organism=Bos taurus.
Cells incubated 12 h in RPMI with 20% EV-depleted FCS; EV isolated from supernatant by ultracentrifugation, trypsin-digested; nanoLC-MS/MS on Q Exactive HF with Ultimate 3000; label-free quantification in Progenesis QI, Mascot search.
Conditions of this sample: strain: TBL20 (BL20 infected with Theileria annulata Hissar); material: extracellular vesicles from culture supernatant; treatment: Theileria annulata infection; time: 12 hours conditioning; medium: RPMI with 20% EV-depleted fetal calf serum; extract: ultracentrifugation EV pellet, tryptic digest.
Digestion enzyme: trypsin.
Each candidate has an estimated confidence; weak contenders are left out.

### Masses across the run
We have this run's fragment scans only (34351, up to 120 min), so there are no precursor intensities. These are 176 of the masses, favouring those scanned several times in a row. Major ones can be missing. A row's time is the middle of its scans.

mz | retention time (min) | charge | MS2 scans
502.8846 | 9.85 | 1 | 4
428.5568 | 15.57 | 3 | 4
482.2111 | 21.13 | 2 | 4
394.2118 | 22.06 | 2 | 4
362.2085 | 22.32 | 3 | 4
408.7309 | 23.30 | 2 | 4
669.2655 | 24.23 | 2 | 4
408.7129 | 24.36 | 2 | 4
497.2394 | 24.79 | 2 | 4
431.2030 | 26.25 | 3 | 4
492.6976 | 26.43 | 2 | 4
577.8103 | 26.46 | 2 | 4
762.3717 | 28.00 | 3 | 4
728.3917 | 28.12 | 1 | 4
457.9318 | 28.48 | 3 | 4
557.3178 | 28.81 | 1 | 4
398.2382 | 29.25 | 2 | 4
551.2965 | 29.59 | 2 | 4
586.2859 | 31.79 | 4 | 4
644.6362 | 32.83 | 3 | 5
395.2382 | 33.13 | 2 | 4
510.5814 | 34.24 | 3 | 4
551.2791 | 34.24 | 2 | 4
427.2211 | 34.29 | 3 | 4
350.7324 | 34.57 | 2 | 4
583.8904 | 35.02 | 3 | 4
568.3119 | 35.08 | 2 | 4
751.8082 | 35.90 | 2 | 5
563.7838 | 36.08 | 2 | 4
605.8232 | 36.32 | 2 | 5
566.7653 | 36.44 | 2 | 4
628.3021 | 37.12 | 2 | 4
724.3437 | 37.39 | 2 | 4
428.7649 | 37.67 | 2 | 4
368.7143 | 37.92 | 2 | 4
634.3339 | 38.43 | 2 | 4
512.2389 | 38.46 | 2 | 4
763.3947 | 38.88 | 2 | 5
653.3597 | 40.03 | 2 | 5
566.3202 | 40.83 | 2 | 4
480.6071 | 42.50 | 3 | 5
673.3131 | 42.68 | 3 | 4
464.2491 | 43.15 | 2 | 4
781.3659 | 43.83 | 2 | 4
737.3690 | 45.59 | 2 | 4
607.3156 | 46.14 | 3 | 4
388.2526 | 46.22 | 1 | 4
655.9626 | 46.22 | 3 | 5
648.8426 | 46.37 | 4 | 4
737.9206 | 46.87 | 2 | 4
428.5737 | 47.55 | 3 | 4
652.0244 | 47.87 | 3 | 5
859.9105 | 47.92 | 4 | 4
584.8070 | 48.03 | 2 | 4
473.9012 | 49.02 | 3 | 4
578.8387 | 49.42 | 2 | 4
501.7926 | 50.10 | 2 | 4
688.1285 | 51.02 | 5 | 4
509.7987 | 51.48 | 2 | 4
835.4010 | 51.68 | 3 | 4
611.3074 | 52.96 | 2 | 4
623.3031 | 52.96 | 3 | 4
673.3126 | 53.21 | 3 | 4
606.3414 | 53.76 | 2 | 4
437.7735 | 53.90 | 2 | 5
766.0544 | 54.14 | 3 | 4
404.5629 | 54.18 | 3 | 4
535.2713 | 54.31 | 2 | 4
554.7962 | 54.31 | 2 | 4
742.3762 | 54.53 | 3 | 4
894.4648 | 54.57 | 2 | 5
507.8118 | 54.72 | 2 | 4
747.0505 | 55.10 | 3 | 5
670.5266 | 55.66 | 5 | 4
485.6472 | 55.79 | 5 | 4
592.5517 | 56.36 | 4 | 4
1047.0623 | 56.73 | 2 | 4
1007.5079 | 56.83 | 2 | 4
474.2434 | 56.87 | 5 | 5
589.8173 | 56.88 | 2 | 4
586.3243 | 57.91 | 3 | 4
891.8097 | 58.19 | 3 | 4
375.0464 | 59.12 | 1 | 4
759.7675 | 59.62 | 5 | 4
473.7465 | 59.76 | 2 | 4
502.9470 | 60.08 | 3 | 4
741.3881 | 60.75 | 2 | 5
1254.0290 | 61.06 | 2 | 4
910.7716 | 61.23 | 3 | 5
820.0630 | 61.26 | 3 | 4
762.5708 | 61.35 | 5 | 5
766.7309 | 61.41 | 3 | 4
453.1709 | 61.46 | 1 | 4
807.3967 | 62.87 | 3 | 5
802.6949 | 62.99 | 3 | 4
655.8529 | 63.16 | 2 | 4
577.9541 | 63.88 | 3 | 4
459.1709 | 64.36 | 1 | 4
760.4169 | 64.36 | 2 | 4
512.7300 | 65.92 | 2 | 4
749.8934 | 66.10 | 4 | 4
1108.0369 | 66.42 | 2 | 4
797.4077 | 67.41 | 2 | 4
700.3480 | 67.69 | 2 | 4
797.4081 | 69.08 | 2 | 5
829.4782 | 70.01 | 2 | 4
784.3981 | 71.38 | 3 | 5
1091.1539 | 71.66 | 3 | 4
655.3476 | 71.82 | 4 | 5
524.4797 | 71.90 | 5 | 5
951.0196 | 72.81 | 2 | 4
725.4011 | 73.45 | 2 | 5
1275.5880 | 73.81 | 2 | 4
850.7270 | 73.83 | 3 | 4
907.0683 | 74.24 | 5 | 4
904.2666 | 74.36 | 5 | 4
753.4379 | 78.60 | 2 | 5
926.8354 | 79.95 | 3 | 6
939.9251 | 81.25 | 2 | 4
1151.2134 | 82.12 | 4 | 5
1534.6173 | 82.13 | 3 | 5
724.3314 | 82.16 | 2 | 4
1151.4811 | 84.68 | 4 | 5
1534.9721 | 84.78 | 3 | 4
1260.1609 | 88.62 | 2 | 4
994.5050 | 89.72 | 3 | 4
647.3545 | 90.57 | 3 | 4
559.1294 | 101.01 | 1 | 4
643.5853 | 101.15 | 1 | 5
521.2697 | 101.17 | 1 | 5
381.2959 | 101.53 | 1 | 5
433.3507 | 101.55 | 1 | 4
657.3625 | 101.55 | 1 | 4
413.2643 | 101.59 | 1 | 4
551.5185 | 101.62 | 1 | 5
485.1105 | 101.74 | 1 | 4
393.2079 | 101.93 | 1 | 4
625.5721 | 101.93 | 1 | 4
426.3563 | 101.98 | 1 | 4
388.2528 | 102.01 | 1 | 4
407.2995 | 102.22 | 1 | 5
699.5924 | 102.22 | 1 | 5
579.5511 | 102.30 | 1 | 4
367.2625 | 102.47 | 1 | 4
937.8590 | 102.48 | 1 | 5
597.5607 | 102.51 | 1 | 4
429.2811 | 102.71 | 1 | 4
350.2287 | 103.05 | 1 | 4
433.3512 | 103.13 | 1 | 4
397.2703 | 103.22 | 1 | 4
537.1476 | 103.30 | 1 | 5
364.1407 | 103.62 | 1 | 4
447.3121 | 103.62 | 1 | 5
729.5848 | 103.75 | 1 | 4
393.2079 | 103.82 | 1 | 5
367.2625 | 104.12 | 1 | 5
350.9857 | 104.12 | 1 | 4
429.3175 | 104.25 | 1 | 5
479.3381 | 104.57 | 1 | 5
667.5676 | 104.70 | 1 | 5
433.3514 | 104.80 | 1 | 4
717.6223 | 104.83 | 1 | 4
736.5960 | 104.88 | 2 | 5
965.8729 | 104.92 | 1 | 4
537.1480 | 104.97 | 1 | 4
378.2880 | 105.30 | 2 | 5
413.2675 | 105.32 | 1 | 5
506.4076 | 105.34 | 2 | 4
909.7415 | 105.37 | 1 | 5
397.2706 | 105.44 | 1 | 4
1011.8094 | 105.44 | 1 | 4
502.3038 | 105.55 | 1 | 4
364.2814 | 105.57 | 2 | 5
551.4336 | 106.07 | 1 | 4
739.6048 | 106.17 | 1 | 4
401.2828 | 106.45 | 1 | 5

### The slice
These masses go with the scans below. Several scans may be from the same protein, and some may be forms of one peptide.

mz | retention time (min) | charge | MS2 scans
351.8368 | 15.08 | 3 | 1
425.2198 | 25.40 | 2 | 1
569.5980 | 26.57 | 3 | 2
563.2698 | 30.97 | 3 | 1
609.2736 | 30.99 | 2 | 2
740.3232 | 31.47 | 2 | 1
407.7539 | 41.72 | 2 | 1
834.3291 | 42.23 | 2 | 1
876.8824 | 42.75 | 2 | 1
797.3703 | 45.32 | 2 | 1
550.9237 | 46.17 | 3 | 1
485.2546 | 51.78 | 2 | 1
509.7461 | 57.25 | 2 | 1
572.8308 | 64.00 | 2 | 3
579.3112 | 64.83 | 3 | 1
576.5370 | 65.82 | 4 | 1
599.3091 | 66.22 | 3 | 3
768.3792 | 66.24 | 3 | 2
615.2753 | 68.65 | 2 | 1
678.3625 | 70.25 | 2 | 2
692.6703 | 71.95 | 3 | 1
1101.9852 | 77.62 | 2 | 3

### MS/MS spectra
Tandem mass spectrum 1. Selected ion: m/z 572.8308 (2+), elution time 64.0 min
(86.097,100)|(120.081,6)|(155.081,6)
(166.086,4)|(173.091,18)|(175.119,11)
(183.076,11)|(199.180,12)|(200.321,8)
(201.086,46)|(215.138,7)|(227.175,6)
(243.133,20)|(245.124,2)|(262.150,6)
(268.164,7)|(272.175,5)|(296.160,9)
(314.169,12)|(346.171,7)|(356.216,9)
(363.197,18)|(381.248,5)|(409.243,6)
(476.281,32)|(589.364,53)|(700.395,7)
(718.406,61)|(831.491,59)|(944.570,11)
Ion assignments:
86.097  L/I immonium
173.091  a2
175.119  y1
183.076  b2-H2O
199.180  internal IL-CO
201.086  b2
215.138  internal IT
227.175  internal IL
243.133  internal LE
245.124  y2-NH3
262.150  y2
296.160  b3-H2O
314.169  b3
346.171  y3-NH3
356.216  internal ILE
363.197  y3
409.243  b4-H2O
476.281  y4
589.364  y5
700.395  y6-H2O
718.406  y6
831.491  y7
944.570  y8
Ranking:
  EAILELITSR	almost certain
From: Annexin A6 (ANXA6, P79134)

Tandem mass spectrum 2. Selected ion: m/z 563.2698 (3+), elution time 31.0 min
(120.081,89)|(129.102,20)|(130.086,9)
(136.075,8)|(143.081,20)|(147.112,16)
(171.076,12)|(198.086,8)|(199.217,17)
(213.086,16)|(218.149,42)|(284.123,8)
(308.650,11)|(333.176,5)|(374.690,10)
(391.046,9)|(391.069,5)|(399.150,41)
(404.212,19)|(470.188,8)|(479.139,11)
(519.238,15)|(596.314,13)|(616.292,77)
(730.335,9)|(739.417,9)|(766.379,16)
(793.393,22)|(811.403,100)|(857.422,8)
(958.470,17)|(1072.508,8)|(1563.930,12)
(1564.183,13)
Ion assignments:
120.081  F immonium
129.102  y1-H2O
130.086  y1-NH3
147.112  y1
198.086  b2-H2O
213.086  internal PD
218.149  y2
284.123  internal PDA
308.650  y6++
333.176  y3
399.150  internal PDAD
404.212  y4
470.188  internal PDADA
519.238  y5
616.292  y6
730.335  y7
793.393  b8-H2O
811.403  b8
958.470  b9
1072.508  b10
Ranking:
  [Carbamidomethyl]-GTVRPAGDFNPDADAK	more likely than not
From: Annexin A6 (ANXA6, P79134), if the peptide is right

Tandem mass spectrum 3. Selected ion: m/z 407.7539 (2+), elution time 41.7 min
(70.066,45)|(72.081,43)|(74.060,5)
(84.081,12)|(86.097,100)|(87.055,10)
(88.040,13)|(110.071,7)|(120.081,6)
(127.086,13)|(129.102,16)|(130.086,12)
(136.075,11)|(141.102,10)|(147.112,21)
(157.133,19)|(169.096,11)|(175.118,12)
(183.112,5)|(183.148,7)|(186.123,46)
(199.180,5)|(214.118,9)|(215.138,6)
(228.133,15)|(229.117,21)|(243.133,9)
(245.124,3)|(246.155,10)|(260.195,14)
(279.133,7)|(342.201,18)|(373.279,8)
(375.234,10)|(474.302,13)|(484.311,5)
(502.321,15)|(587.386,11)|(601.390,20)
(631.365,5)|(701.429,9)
Ion assignments:
72.081  V immonium
84.081  K-NH3 immonium
86.097  L/I immonium
87.055  a1
129.102  y1-H2O
130.086  y1-NH3
147.112  y1
186.123  a2
214.118  b2
215.138  internal EL-CO
229.117  internal VE
243.133  internal EL
260.195  y2
342.201  internal VEL
373.279  y3
484.311  y4-H2O
502.321  y4
601.390  y5
Ranking:
  NVVELIK	almost certain
From: Integrin beta-2 (ITGB2, P32592)

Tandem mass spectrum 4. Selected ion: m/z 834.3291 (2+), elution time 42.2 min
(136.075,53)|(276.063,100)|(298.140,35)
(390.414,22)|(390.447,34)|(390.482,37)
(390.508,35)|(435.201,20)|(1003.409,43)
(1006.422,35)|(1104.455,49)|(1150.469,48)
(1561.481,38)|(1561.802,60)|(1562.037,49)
Ion assignments:
276.063  b2
435.201  y3
1006.422  y8
1150.469  y10
Ranking:
  DC[Carbamidomethyl]IESGPGC[Carbamidomethyl]AWC[Carbamidomethyl]QK	highly likely
From: Integrin beta-2 (ITGB2, P32592)

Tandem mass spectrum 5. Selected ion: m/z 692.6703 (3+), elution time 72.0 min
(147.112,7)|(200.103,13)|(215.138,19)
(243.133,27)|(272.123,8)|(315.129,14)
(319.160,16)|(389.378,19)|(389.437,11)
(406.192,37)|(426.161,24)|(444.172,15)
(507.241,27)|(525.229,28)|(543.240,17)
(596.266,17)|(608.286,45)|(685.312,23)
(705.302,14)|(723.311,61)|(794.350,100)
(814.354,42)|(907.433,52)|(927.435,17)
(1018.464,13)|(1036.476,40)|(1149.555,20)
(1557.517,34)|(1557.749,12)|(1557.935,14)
Ion assignments:
147.112  y1
200.103  internal AQ
215.138  internal EI-CO
243.133  internal EI
272.123  internal AAE
315.129  internal DAQ
319.160  y3
406.192  y4
426.161  b4-H2O
444.172  b4
507.241  y5
525.229  b5-H2O
543.240  b5
596.266  b6-H2O
608.286  y6
685.312  b7
705.302  y7-H2O
723.311  y7
794.350  y8
814.354  b8
907.433  y9
927.435  b9
1018.464  y10-H2O
1036.476  y10
1149.555  y11
Ranking:
  EDAQVAAEILEIADTTSGDK	almost certain
From: Annexin A6 (ANXA6, P79134)

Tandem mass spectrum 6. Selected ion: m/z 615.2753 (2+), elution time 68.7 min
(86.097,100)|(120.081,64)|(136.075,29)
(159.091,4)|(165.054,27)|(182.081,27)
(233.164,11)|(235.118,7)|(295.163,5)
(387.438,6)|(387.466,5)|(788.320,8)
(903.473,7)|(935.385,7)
Ion assignments:
86.097  L/I immonium
120.081  F immonium
136.075  Y immonium
159.091  W immonium
182.081  y1
295.163  y2
788.320  b7
935.385  b8
Ranking:
  WGTDEAQFIY	more likely than not
From: Annexin A6 (ANXA6, P79134), if the peptide is right

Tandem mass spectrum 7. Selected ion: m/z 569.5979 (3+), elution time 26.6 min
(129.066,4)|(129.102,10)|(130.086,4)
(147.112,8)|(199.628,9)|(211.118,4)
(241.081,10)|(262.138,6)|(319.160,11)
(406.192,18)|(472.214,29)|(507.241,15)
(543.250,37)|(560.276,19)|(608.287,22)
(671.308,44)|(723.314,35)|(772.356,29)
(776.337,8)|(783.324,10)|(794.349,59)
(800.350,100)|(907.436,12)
Ion assignments:
129.102  y1-H2O
130.086  y1-NH3
147.112  y1
211.118  b2-NH3
262.138  y2
319.160  y3
406.192  y4
472.214  b4
507.241  y5
543.250  b5
608.287  y6
671.308  b6
723.314  y7
772.356  a7
776.337  y8-H2O
783.324  b7-NH3
794.349  y8
800.350  b7
907.436  y9
Ranking:
  AREDAQEIADTTSGDK	almost certain
From: a variant or close relative of Annexin A6 (ANXA6, P79134)

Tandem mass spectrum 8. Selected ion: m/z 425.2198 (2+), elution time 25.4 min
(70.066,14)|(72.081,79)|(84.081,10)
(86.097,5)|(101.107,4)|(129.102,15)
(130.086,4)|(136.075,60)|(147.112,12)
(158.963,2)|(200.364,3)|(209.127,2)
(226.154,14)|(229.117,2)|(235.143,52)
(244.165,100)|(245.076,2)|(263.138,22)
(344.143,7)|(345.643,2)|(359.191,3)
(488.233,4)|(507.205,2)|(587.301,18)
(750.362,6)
Ion assignments:
70.066  P immonium
72.081  V immonium
84.081  K-NH3 immonium
86.097  L/I immonium
101.107  K immonium
129.102  y1-H2O
130.086  y1-NH3
136.075  Y immonium
147.112  y1
229.117  internal DI
235.143  a2
263.138  b2
359.191  y3
587.301  y5
750.362  y6
Ranking:
  VYDIPDK	more likely than not
  VYDIDPK	less likely
These differ by one swap of neighbours.
From: NADPH oxidase 2 (CYBB, O46522), if the peptide is right

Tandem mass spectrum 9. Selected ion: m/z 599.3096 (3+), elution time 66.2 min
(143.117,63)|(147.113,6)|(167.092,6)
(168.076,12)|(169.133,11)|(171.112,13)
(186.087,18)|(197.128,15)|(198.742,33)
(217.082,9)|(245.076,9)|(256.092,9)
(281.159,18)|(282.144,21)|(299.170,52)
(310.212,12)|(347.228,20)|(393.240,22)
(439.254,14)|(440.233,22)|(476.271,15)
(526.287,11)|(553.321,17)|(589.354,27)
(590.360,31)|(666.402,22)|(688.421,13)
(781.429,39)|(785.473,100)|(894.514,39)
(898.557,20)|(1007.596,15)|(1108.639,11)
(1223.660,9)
Ion assignments:
143.117  a2
171.112  b2
440.233  y3
553.321  y4
666.402  y5
781.429  y6
894.514  y7
1007.596  y8
1108.639  y9
1223.660  y10
Ranking:
  GLGTDEDTIIDIIAH[Carbamidomethyl]R	more likely than not
From: Annexin A6 (ANXA6, P79134), if the peptide is right

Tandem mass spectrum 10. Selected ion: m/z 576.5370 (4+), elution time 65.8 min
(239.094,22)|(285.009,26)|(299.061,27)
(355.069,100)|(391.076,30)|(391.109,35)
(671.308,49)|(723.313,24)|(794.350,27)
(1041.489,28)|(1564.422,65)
Against scan 5, this peptide measures about 227.13 Da heavier. Recurring here: scan 5's y7 and y8. Shifted by that mass: scan 5's b4 to 671.308 (b6 here), b8 to 1041.489 (b10 here).
Ion assignments:
671.308  b6
723.313  y7
794.350  y8
1041.489  b10
Ranking:
  AREDAQVAAEILEIADTTSGDK	about even
From: Annexin A6 (ANXA6, P79134), if the peptide is right

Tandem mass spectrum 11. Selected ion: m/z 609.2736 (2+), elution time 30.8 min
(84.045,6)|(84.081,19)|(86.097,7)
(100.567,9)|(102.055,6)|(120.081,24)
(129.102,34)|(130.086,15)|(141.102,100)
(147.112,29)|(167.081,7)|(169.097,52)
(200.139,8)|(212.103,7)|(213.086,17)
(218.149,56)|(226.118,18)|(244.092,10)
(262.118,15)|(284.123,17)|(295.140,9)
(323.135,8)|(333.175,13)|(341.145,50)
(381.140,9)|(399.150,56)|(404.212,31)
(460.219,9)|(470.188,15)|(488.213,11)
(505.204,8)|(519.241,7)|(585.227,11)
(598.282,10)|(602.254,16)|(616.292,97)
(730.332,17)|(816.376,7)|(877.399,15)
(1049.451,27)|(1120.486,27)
Ion assignments:
84.081  K-NH3 immonium
120.081  F immonium
129.102  y1-H2O
130.086  y1-NH3
141.102  a2
147.112  y1
169.097  b2
200.139  y2-H2O
212.103  internal NP
213.086  internal PD
218.149  y2
226.118  b3
244.092  internal AGD
262.118  internal FN
284.123  internal PDA
323.135  b4-H2O
333.175  y3
341.145  b4
399.150  internal PDAD
404.212  y4
460.219  a5
470.188  internal PDADA
488.213  b5
519.241  y5
585.227  b6-NH3
598.282  y6-H2O
602.254  b6
616.292  y6
730.332  y7
877.399  y8
1049.451  y10
1120.486  y11
Ranking:
  PAGDFNPDADAK	almost certain
From: Annexin A6 (ANXA6, P79134)

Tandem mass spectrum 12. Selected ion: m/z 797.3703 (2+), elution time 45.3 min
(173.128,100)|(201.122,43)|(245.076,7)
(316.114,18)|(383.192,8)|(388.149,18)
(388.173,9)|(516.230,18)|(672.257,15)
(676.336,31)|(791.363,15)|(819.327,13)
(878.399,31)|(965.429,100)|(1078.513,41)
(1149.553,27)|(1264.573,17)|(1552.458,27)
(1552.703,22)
Ion assignments:
173.128  a2
201.122  b2
245.076  internal ED
316.114  internal EDA
516.230  b5
676.336  y6
791.363  y7
878.399  y8
965.429  y9
1078.513  y10
1149.553  y11
1264.573  y12
Ranking:
  SLEDALSSDTSGHFK	almost certain
From: Annexin A6 (ANXA6, P79134)

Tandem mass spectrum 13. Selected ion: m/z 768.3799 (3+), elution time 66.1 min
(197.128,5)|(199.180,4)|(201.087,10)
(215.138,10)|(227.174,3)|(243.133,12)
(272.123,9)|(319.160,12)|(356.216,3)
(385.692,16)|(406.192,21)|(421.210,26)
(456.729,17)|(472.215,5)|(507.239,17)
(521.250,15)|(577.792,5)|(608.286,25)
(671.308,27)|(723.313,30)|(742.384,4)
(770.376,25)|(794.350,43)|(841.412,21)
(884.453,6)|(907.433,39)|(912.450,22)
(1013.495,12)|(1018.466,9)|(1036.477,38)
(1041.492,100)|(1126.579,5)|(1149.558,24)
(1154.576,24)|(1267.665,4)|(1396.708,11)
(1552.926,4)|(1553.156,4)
Against scan 5, this peptide measures about 227.13 Da heavier. The peaks in common include scan 5's y4, y5, y6, y7, y8, y9, y10 and y11. Shifted by that mass: that scan's b4 to 671.308 (b6 here), b5 to 770.376 (b7 here), b7 to 912.450 (b9 here), b8 to 1041.492 (b10 here), b9 to 1154.576 (b11 here).
Ion assignments:
199.180  internal IL-CO
201.087  internal AE
215.138  internal EI-CO
227.174  internal IL
243.133  internal EI
272.123  internal AAE
319.160  y3
356.216  internal EIL
385.692  b7++
406.192  y4
421.210  b8++
456.729  b9++
472.215  b4
507.239  y5
521.250  b10++
577.792  b11++
608.286  y6
671.308  b6
723.313  y7
742.384  a7
770.376  b7
794.350  y8
841.412  b8
884.453  a9
907.433  y9
912.450  b9
1013.495  a10
1018.466  y10-H2O
1036.477  y10
1041.492  b10
1126.579  a11
1149.558  y11
1154.576  b11
1267.665  b12
1396.708  b13
Ranking:
  AREDAQVAAEILEIADTTSGDK	almost certain
From: Annexin A6 (ANXA6, P79134)

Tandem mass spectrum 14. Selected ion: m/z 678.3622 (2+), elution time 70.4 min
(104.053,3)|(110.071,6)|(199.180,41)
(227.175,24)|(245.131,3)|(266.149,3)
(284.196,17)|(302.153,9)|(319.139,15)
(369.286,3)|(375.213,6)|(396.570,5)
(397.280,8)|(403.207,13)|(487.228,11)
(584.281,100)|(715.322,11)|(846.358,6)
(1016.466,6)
Ion assignments:
104.053  M immonium
110.071  H immonium
199.180  a2
227.175  b2
245.131  internal LM
266.149  internal PPA
284.196  internal ILG
302.153  internal GLM
319.139  y2
369.286  a4
397.280  b4
403.207  internal PPAH
487.228  y4
584.281  y5
715.322  y6
846.358  y7
1016.466  y9
Ranking:
  LILGLMMPPAHY	almost certain
From: Annexin A6 (ANXA6, P79134)

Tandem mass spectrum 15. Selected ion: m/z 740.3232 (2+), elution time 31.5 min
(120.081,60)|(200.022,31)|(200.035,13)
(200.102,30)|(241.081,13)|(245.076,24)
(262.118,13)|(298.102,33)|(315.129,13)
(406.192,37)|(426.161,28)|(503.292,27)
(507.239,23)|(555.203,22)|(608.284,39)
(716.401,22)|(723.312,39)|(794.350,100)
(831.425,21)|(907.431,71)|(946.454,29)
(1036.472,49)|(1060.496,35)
Relative to scan 7, the neutral mass is about 227.14 Da lighter. Recurring here: scan 7's y4, y5, y6, y7, y8 and y9. Shifted by that mass: scan 7's b4 to 245.076 (b2 here).
Ion assignments:
200.102  internal AQ
245.076  b2
298.102  b3-H2O
315.129  internal DAQ
406.192  y4
426.161  b4-H2O
507.239  y5
555.203  b5-H2O
608.284  y6
723.312  y7
794.350  y8
907.431  y9
1036.472  y10
Ranking:
  EDAQEIADTTSGDK	almost certain
From: a variant or close relative of Annexin A6 (ANXA6, P79134)

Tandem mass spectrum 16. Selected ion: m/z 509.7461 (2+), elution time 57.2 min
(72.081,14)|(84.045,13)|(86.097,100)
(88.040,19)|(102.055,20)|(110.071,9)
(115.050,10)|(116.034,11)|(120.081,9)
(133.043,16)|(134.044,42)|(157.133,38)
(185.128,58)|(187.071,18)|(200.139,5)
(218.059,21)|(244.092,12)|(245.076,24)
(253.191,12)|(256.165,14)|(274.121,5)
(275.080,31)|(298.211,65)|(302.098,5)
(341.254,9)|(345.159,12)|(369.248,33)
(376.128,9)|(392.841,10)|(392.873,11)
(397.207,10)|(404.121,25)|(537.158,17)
Ion assignments:
84.045  E-H2O immonium
86.097  L/I immonium
88.040  D immonium
102.055  E immonium
115.050  internal GG
116.034  y1-H2O
133.043  C(cam) immonium
134.044  y1
157.133  a2
185.128  b2
187.071  internal GE
218.059  internal C[Carbamidomethyl]G
244.092  internal GGE
245.076  y2-H2O
274.121  internal IC[Carbamidomethyl]
275.080  internal C[Carbamidomethyl]GG
298.211  b3
302.098  y3-H2O
341.254  a4
345.159  internal AIC[Carbamidomethyl]
369.248  b4
404.121  internal C[Carbamidomethyl]GGE
537.158  y5
Ranking:
  ALLAIC[Carbamidomethyl]GGED	almost certain
From: Annexin A6 (ANXA6, P79134)

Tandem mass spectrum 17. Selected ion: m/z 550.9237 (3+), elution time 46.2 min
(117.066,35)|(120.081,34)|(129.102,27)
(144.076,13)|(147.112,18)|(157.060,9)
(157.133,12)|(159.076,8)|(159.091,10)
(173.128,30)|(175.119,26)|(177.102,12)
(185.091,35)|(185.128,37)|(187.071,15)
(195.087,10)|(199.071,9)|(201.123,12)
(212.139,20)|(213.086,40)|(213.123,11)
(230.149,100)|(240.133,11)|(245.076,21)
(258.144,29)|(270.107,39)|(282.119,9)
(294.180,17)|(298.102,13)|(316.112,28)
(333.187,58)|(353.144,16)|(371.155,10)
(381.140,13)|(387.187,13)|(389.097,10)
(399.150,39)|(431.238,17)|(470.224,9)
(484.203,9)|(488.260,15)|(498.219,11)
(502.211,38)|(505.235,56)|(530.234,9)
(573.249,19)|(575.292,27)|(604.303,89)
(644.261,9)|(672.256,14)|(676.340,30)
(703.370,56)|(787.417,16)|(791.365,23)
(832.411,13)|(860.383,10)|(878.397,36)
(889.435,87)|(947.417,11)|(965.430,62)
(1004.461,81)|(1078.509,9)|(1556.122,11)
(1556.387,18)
Compared with scan 12, this peptide measures about 57.02 Da heavier. The peaks in common include that scan's y6, y7, y8, y9 and y10. Moved by the same mass: scan 12's b2 to 258.144, b5 to 573.249.
Ion assignments:
117.066  a1
120.081  F immonium
129.102  y1-H2O
147.112  y1
230.149  a2
240.133  b2-H2O
258.144  b2
282.119  internal SGH
294.180  y2
298.102  internal EDA-H2O
316.112  internal EDA
387.187  b3
431.238  y3
484.203  b4-H2O
488.260  y4
502.211  b4
573.249  b5
575.292  y5
676.340  y6
791.365  y7
878.397  y8
947.417  y9-H2O
965.430  y9
1078.509  y10
Ranking:
  [Carbamidomethyl]-SLEDALSSDTSGHFK	more likely than not
From: Annexin A6 (ANXA6, P79134), if the peptide is right

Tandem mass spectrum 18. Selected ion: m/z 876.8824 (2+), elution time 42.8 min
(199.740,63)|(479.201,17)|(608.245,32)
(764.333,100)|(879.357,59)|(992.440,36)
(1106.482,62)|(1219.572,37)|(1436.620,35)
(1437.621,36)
Ion assignments:
479.201  y4
608.245  y5
764.333  y7
879.357  y8
992.440  y9
1106.482  y10
1219.572  y11
1436.620  y13
1437.621  y13 isotope
Ranking:
  STQGC[Carbamidomethyl]LNLDGVEC[Carbamidomethyl]SGR	almost certain
From: Integrin beta-2 (ITGB2, P32592)

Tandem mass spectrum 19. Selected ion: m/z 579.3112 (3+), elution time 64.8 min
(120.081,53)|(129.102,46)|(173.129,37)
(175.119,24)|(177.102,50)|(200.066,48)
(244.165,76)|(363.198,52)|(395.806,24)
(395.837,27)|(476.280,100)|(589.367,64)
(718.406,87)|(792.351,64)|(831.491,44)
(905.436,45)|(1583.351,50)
Relative to scan 1, this peptide measures about 591.26 Da heavier. Recurring here: scan 1's y1, y3, y4, y5, y6 and y7. Shifted by that mass: scan 1's b2 to 792.351 (b8 here), b3 to 905.436 (b9 here).
Ion assignments:
120.081  F immonium
175.119  y1
177.102  a2
363.198  y3
476.280  y4
589.367  y5
718.406  y6
792.351  b8
831.491  y7
905.436  b9
Ranking:
  GFGSDKEAILELITSR	highly likely
From: Annexin A6 (ANXA6, P79134)

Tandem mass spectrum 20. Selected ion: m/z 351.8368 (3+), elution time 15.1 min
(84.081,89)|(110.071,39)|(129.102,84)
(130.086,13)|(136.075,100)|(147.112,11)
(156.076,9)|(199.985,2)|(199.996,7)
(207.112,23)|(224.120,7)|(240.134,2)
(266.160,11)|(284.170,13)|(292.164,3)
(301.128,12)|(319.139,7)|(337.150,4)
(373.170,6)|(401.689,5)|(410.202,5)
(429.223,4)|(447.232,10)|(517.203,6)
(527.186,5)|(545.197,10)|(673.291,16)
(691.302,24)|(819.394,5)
Ion assignments:
84.081  K-NH3 immonium
110.071  H immonium
129.102  y1-H2O
130.086  y1-NH3
136.075  Y immonium
147.112  y1
207.112  a2
224.120  y3++
266.160  y2-H2O
284.170  y2
292.164  internal YK
301.128  internal YH
337.150  y5-H2O++
373.170  internal KED
401.689  y6-NH3++
410.202  y6++
429.223  y3-H2O
447.232  y3
545.197  internal EDYH
673.291  y5-H2O
691.302  y5
819.394  y6
Ranking:
  AYKEDYHK	almost certain
From: Annexin A6 (ANXA6, P79134)

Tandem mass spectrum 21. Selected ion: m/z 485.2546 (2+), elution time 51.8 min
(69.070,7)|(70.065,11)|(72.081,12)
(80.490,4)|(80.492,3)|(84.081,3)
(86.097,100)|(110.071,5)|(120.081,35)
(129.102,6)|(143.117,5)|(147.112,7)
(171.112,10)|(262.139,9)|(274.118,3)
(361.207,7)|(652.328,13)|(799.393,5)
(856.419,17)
Ion assignments:
72.081  V immonium
84.081  K-NH3 immonium
86.097  L/I immonium
120.081  F immonium
129.102  y1-H2O
143.117  a2
147.112  y1
171.112  b2
262.139  y2
361.207  y3
652.328  y6
799.393  y7
856.419  y8
Ranking:
  IGFGSFVDK	more likely than not
  LGFGSFVDK	less likely
Leucine and isoleucine cannot be told apart here.
From: Integrin beta-2 (ITGB2, P32592) (or a close relative)

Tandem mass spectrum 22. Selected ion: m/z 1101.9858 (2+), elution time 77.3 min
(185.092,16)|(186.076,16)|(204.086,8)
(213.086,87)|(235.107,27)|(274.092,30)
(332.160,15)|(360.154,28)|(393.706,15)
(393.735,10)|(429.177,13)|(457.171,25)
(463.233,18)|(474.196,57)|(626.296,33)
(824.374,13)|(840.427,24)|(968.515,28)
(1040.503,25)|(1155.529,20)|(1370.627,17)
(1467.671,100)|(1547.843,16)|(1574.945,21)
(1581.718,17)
Ion assignments:
185.092  internal PS
213.086  internal PD
235.107  a2
332.160  a3
360.154  b3
457.171  b4-H2O
463.233  y4
474.196  internal PDFN
626.296  y5
840.427  y7
1040.503  y9
1155.529  y10
1370.627  y12
1467.671  y13
1581.718  y14
Ranking:
  DFPDFNPSQDAETLYNAMK	almost certain
From: Annexin A6 (ANXA6, P79134)

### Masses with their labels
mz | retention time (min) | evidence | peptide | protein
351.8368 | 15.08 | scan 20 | AYKEDYHK | ANXA6
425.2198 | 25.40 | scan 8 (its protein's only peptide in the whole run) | VYDIPDK (uncertain) | CYBB, if the peptide is right (rests on one peptide)
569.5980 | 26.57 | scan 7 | AREDAQEIADTTSGDK | a variant or close relative of ANXA6
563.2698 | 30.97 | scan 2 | [Carbamidomethyl]-GTVRPAGDFNPDADAK (uncertain) | ANXA6, if the peptide is right
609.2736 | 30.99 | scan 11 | PAGDFNPDADAK | ANXA6
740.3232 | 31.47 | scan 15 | EDAQEIADTTSGDK | a variant or close relative of ANXA6
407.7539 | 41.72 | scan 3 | NVVELIK | ITGB2
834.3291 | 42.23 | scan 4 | DC[Carbamidomethyl]IESGPGC[Carbamidomethyl]AWC[Carbamidomethyl]QK | ITGB2
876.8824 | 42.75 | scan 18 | STQGC[Carbamidomethyl]LNLDGVEC[Carbamidomethyl]SGR | ITGB2
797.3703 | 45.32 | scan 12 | SLEDALSSDTSGHFK | ANXA6
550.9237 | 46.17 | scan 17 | [Carbamidomethyl]-SLEDALSSDTSGHFK (uncertain) | ANXA6, if the peptide is right
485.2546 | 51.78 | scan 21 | IGFGSFVDK (I or L uncertain) | ITGB2 (or a close relative)
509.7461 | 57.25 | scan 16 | ALLAIC[Carbamidomethyl]GGED | ANXA6
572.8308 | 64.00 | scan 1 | EAILELITSR | ANXA6
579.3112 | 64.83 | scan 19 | GFGSDKEAILELITSR | ANXA6
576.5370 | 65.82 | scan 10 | AREDAQVAAEILEIADTTSGDK (uncertain) | ANXA6, if the peptide is right
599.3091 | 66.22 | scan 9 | GLGTDEDTIIDIIAH[Carbamidomethyl]R (uncertain) | ANXA6, if the peptide is right
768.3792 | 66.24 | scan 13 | AREDAQVAAEILEIADTTSGDK | ANXA6
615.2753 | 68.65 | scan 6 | WGTDEAQFIY (uncertain) | ANXA6, if the peptide is right
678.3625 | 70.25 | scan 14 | LILGLMMPPAHY | ANXA6
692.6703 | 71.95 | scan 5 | EDAQVAAEILEIADTTSGDK | ANXA6
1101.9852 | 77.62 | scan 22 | DFPDFNPSQDAETLYNAMK | ANXA6

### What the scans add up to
- Scans 1, 5, 7, 11, 12, 13, 14, 15, 16, 19, 20 and 22: 12 peptides of Annexin A6 (ANXA6, P79134) or of its close relatives. Scans 2, 6, 9, 10 and 17 may belong here too.
- Scans 3, 4, 18 and 21: 4 peptides of Integrin beta-2 (ITGB2, P32592). These scans cover residues 35-48, 166-174, 351-357 and 578-593 of its 769 residues. 1 of the peptides could also come from a close relative.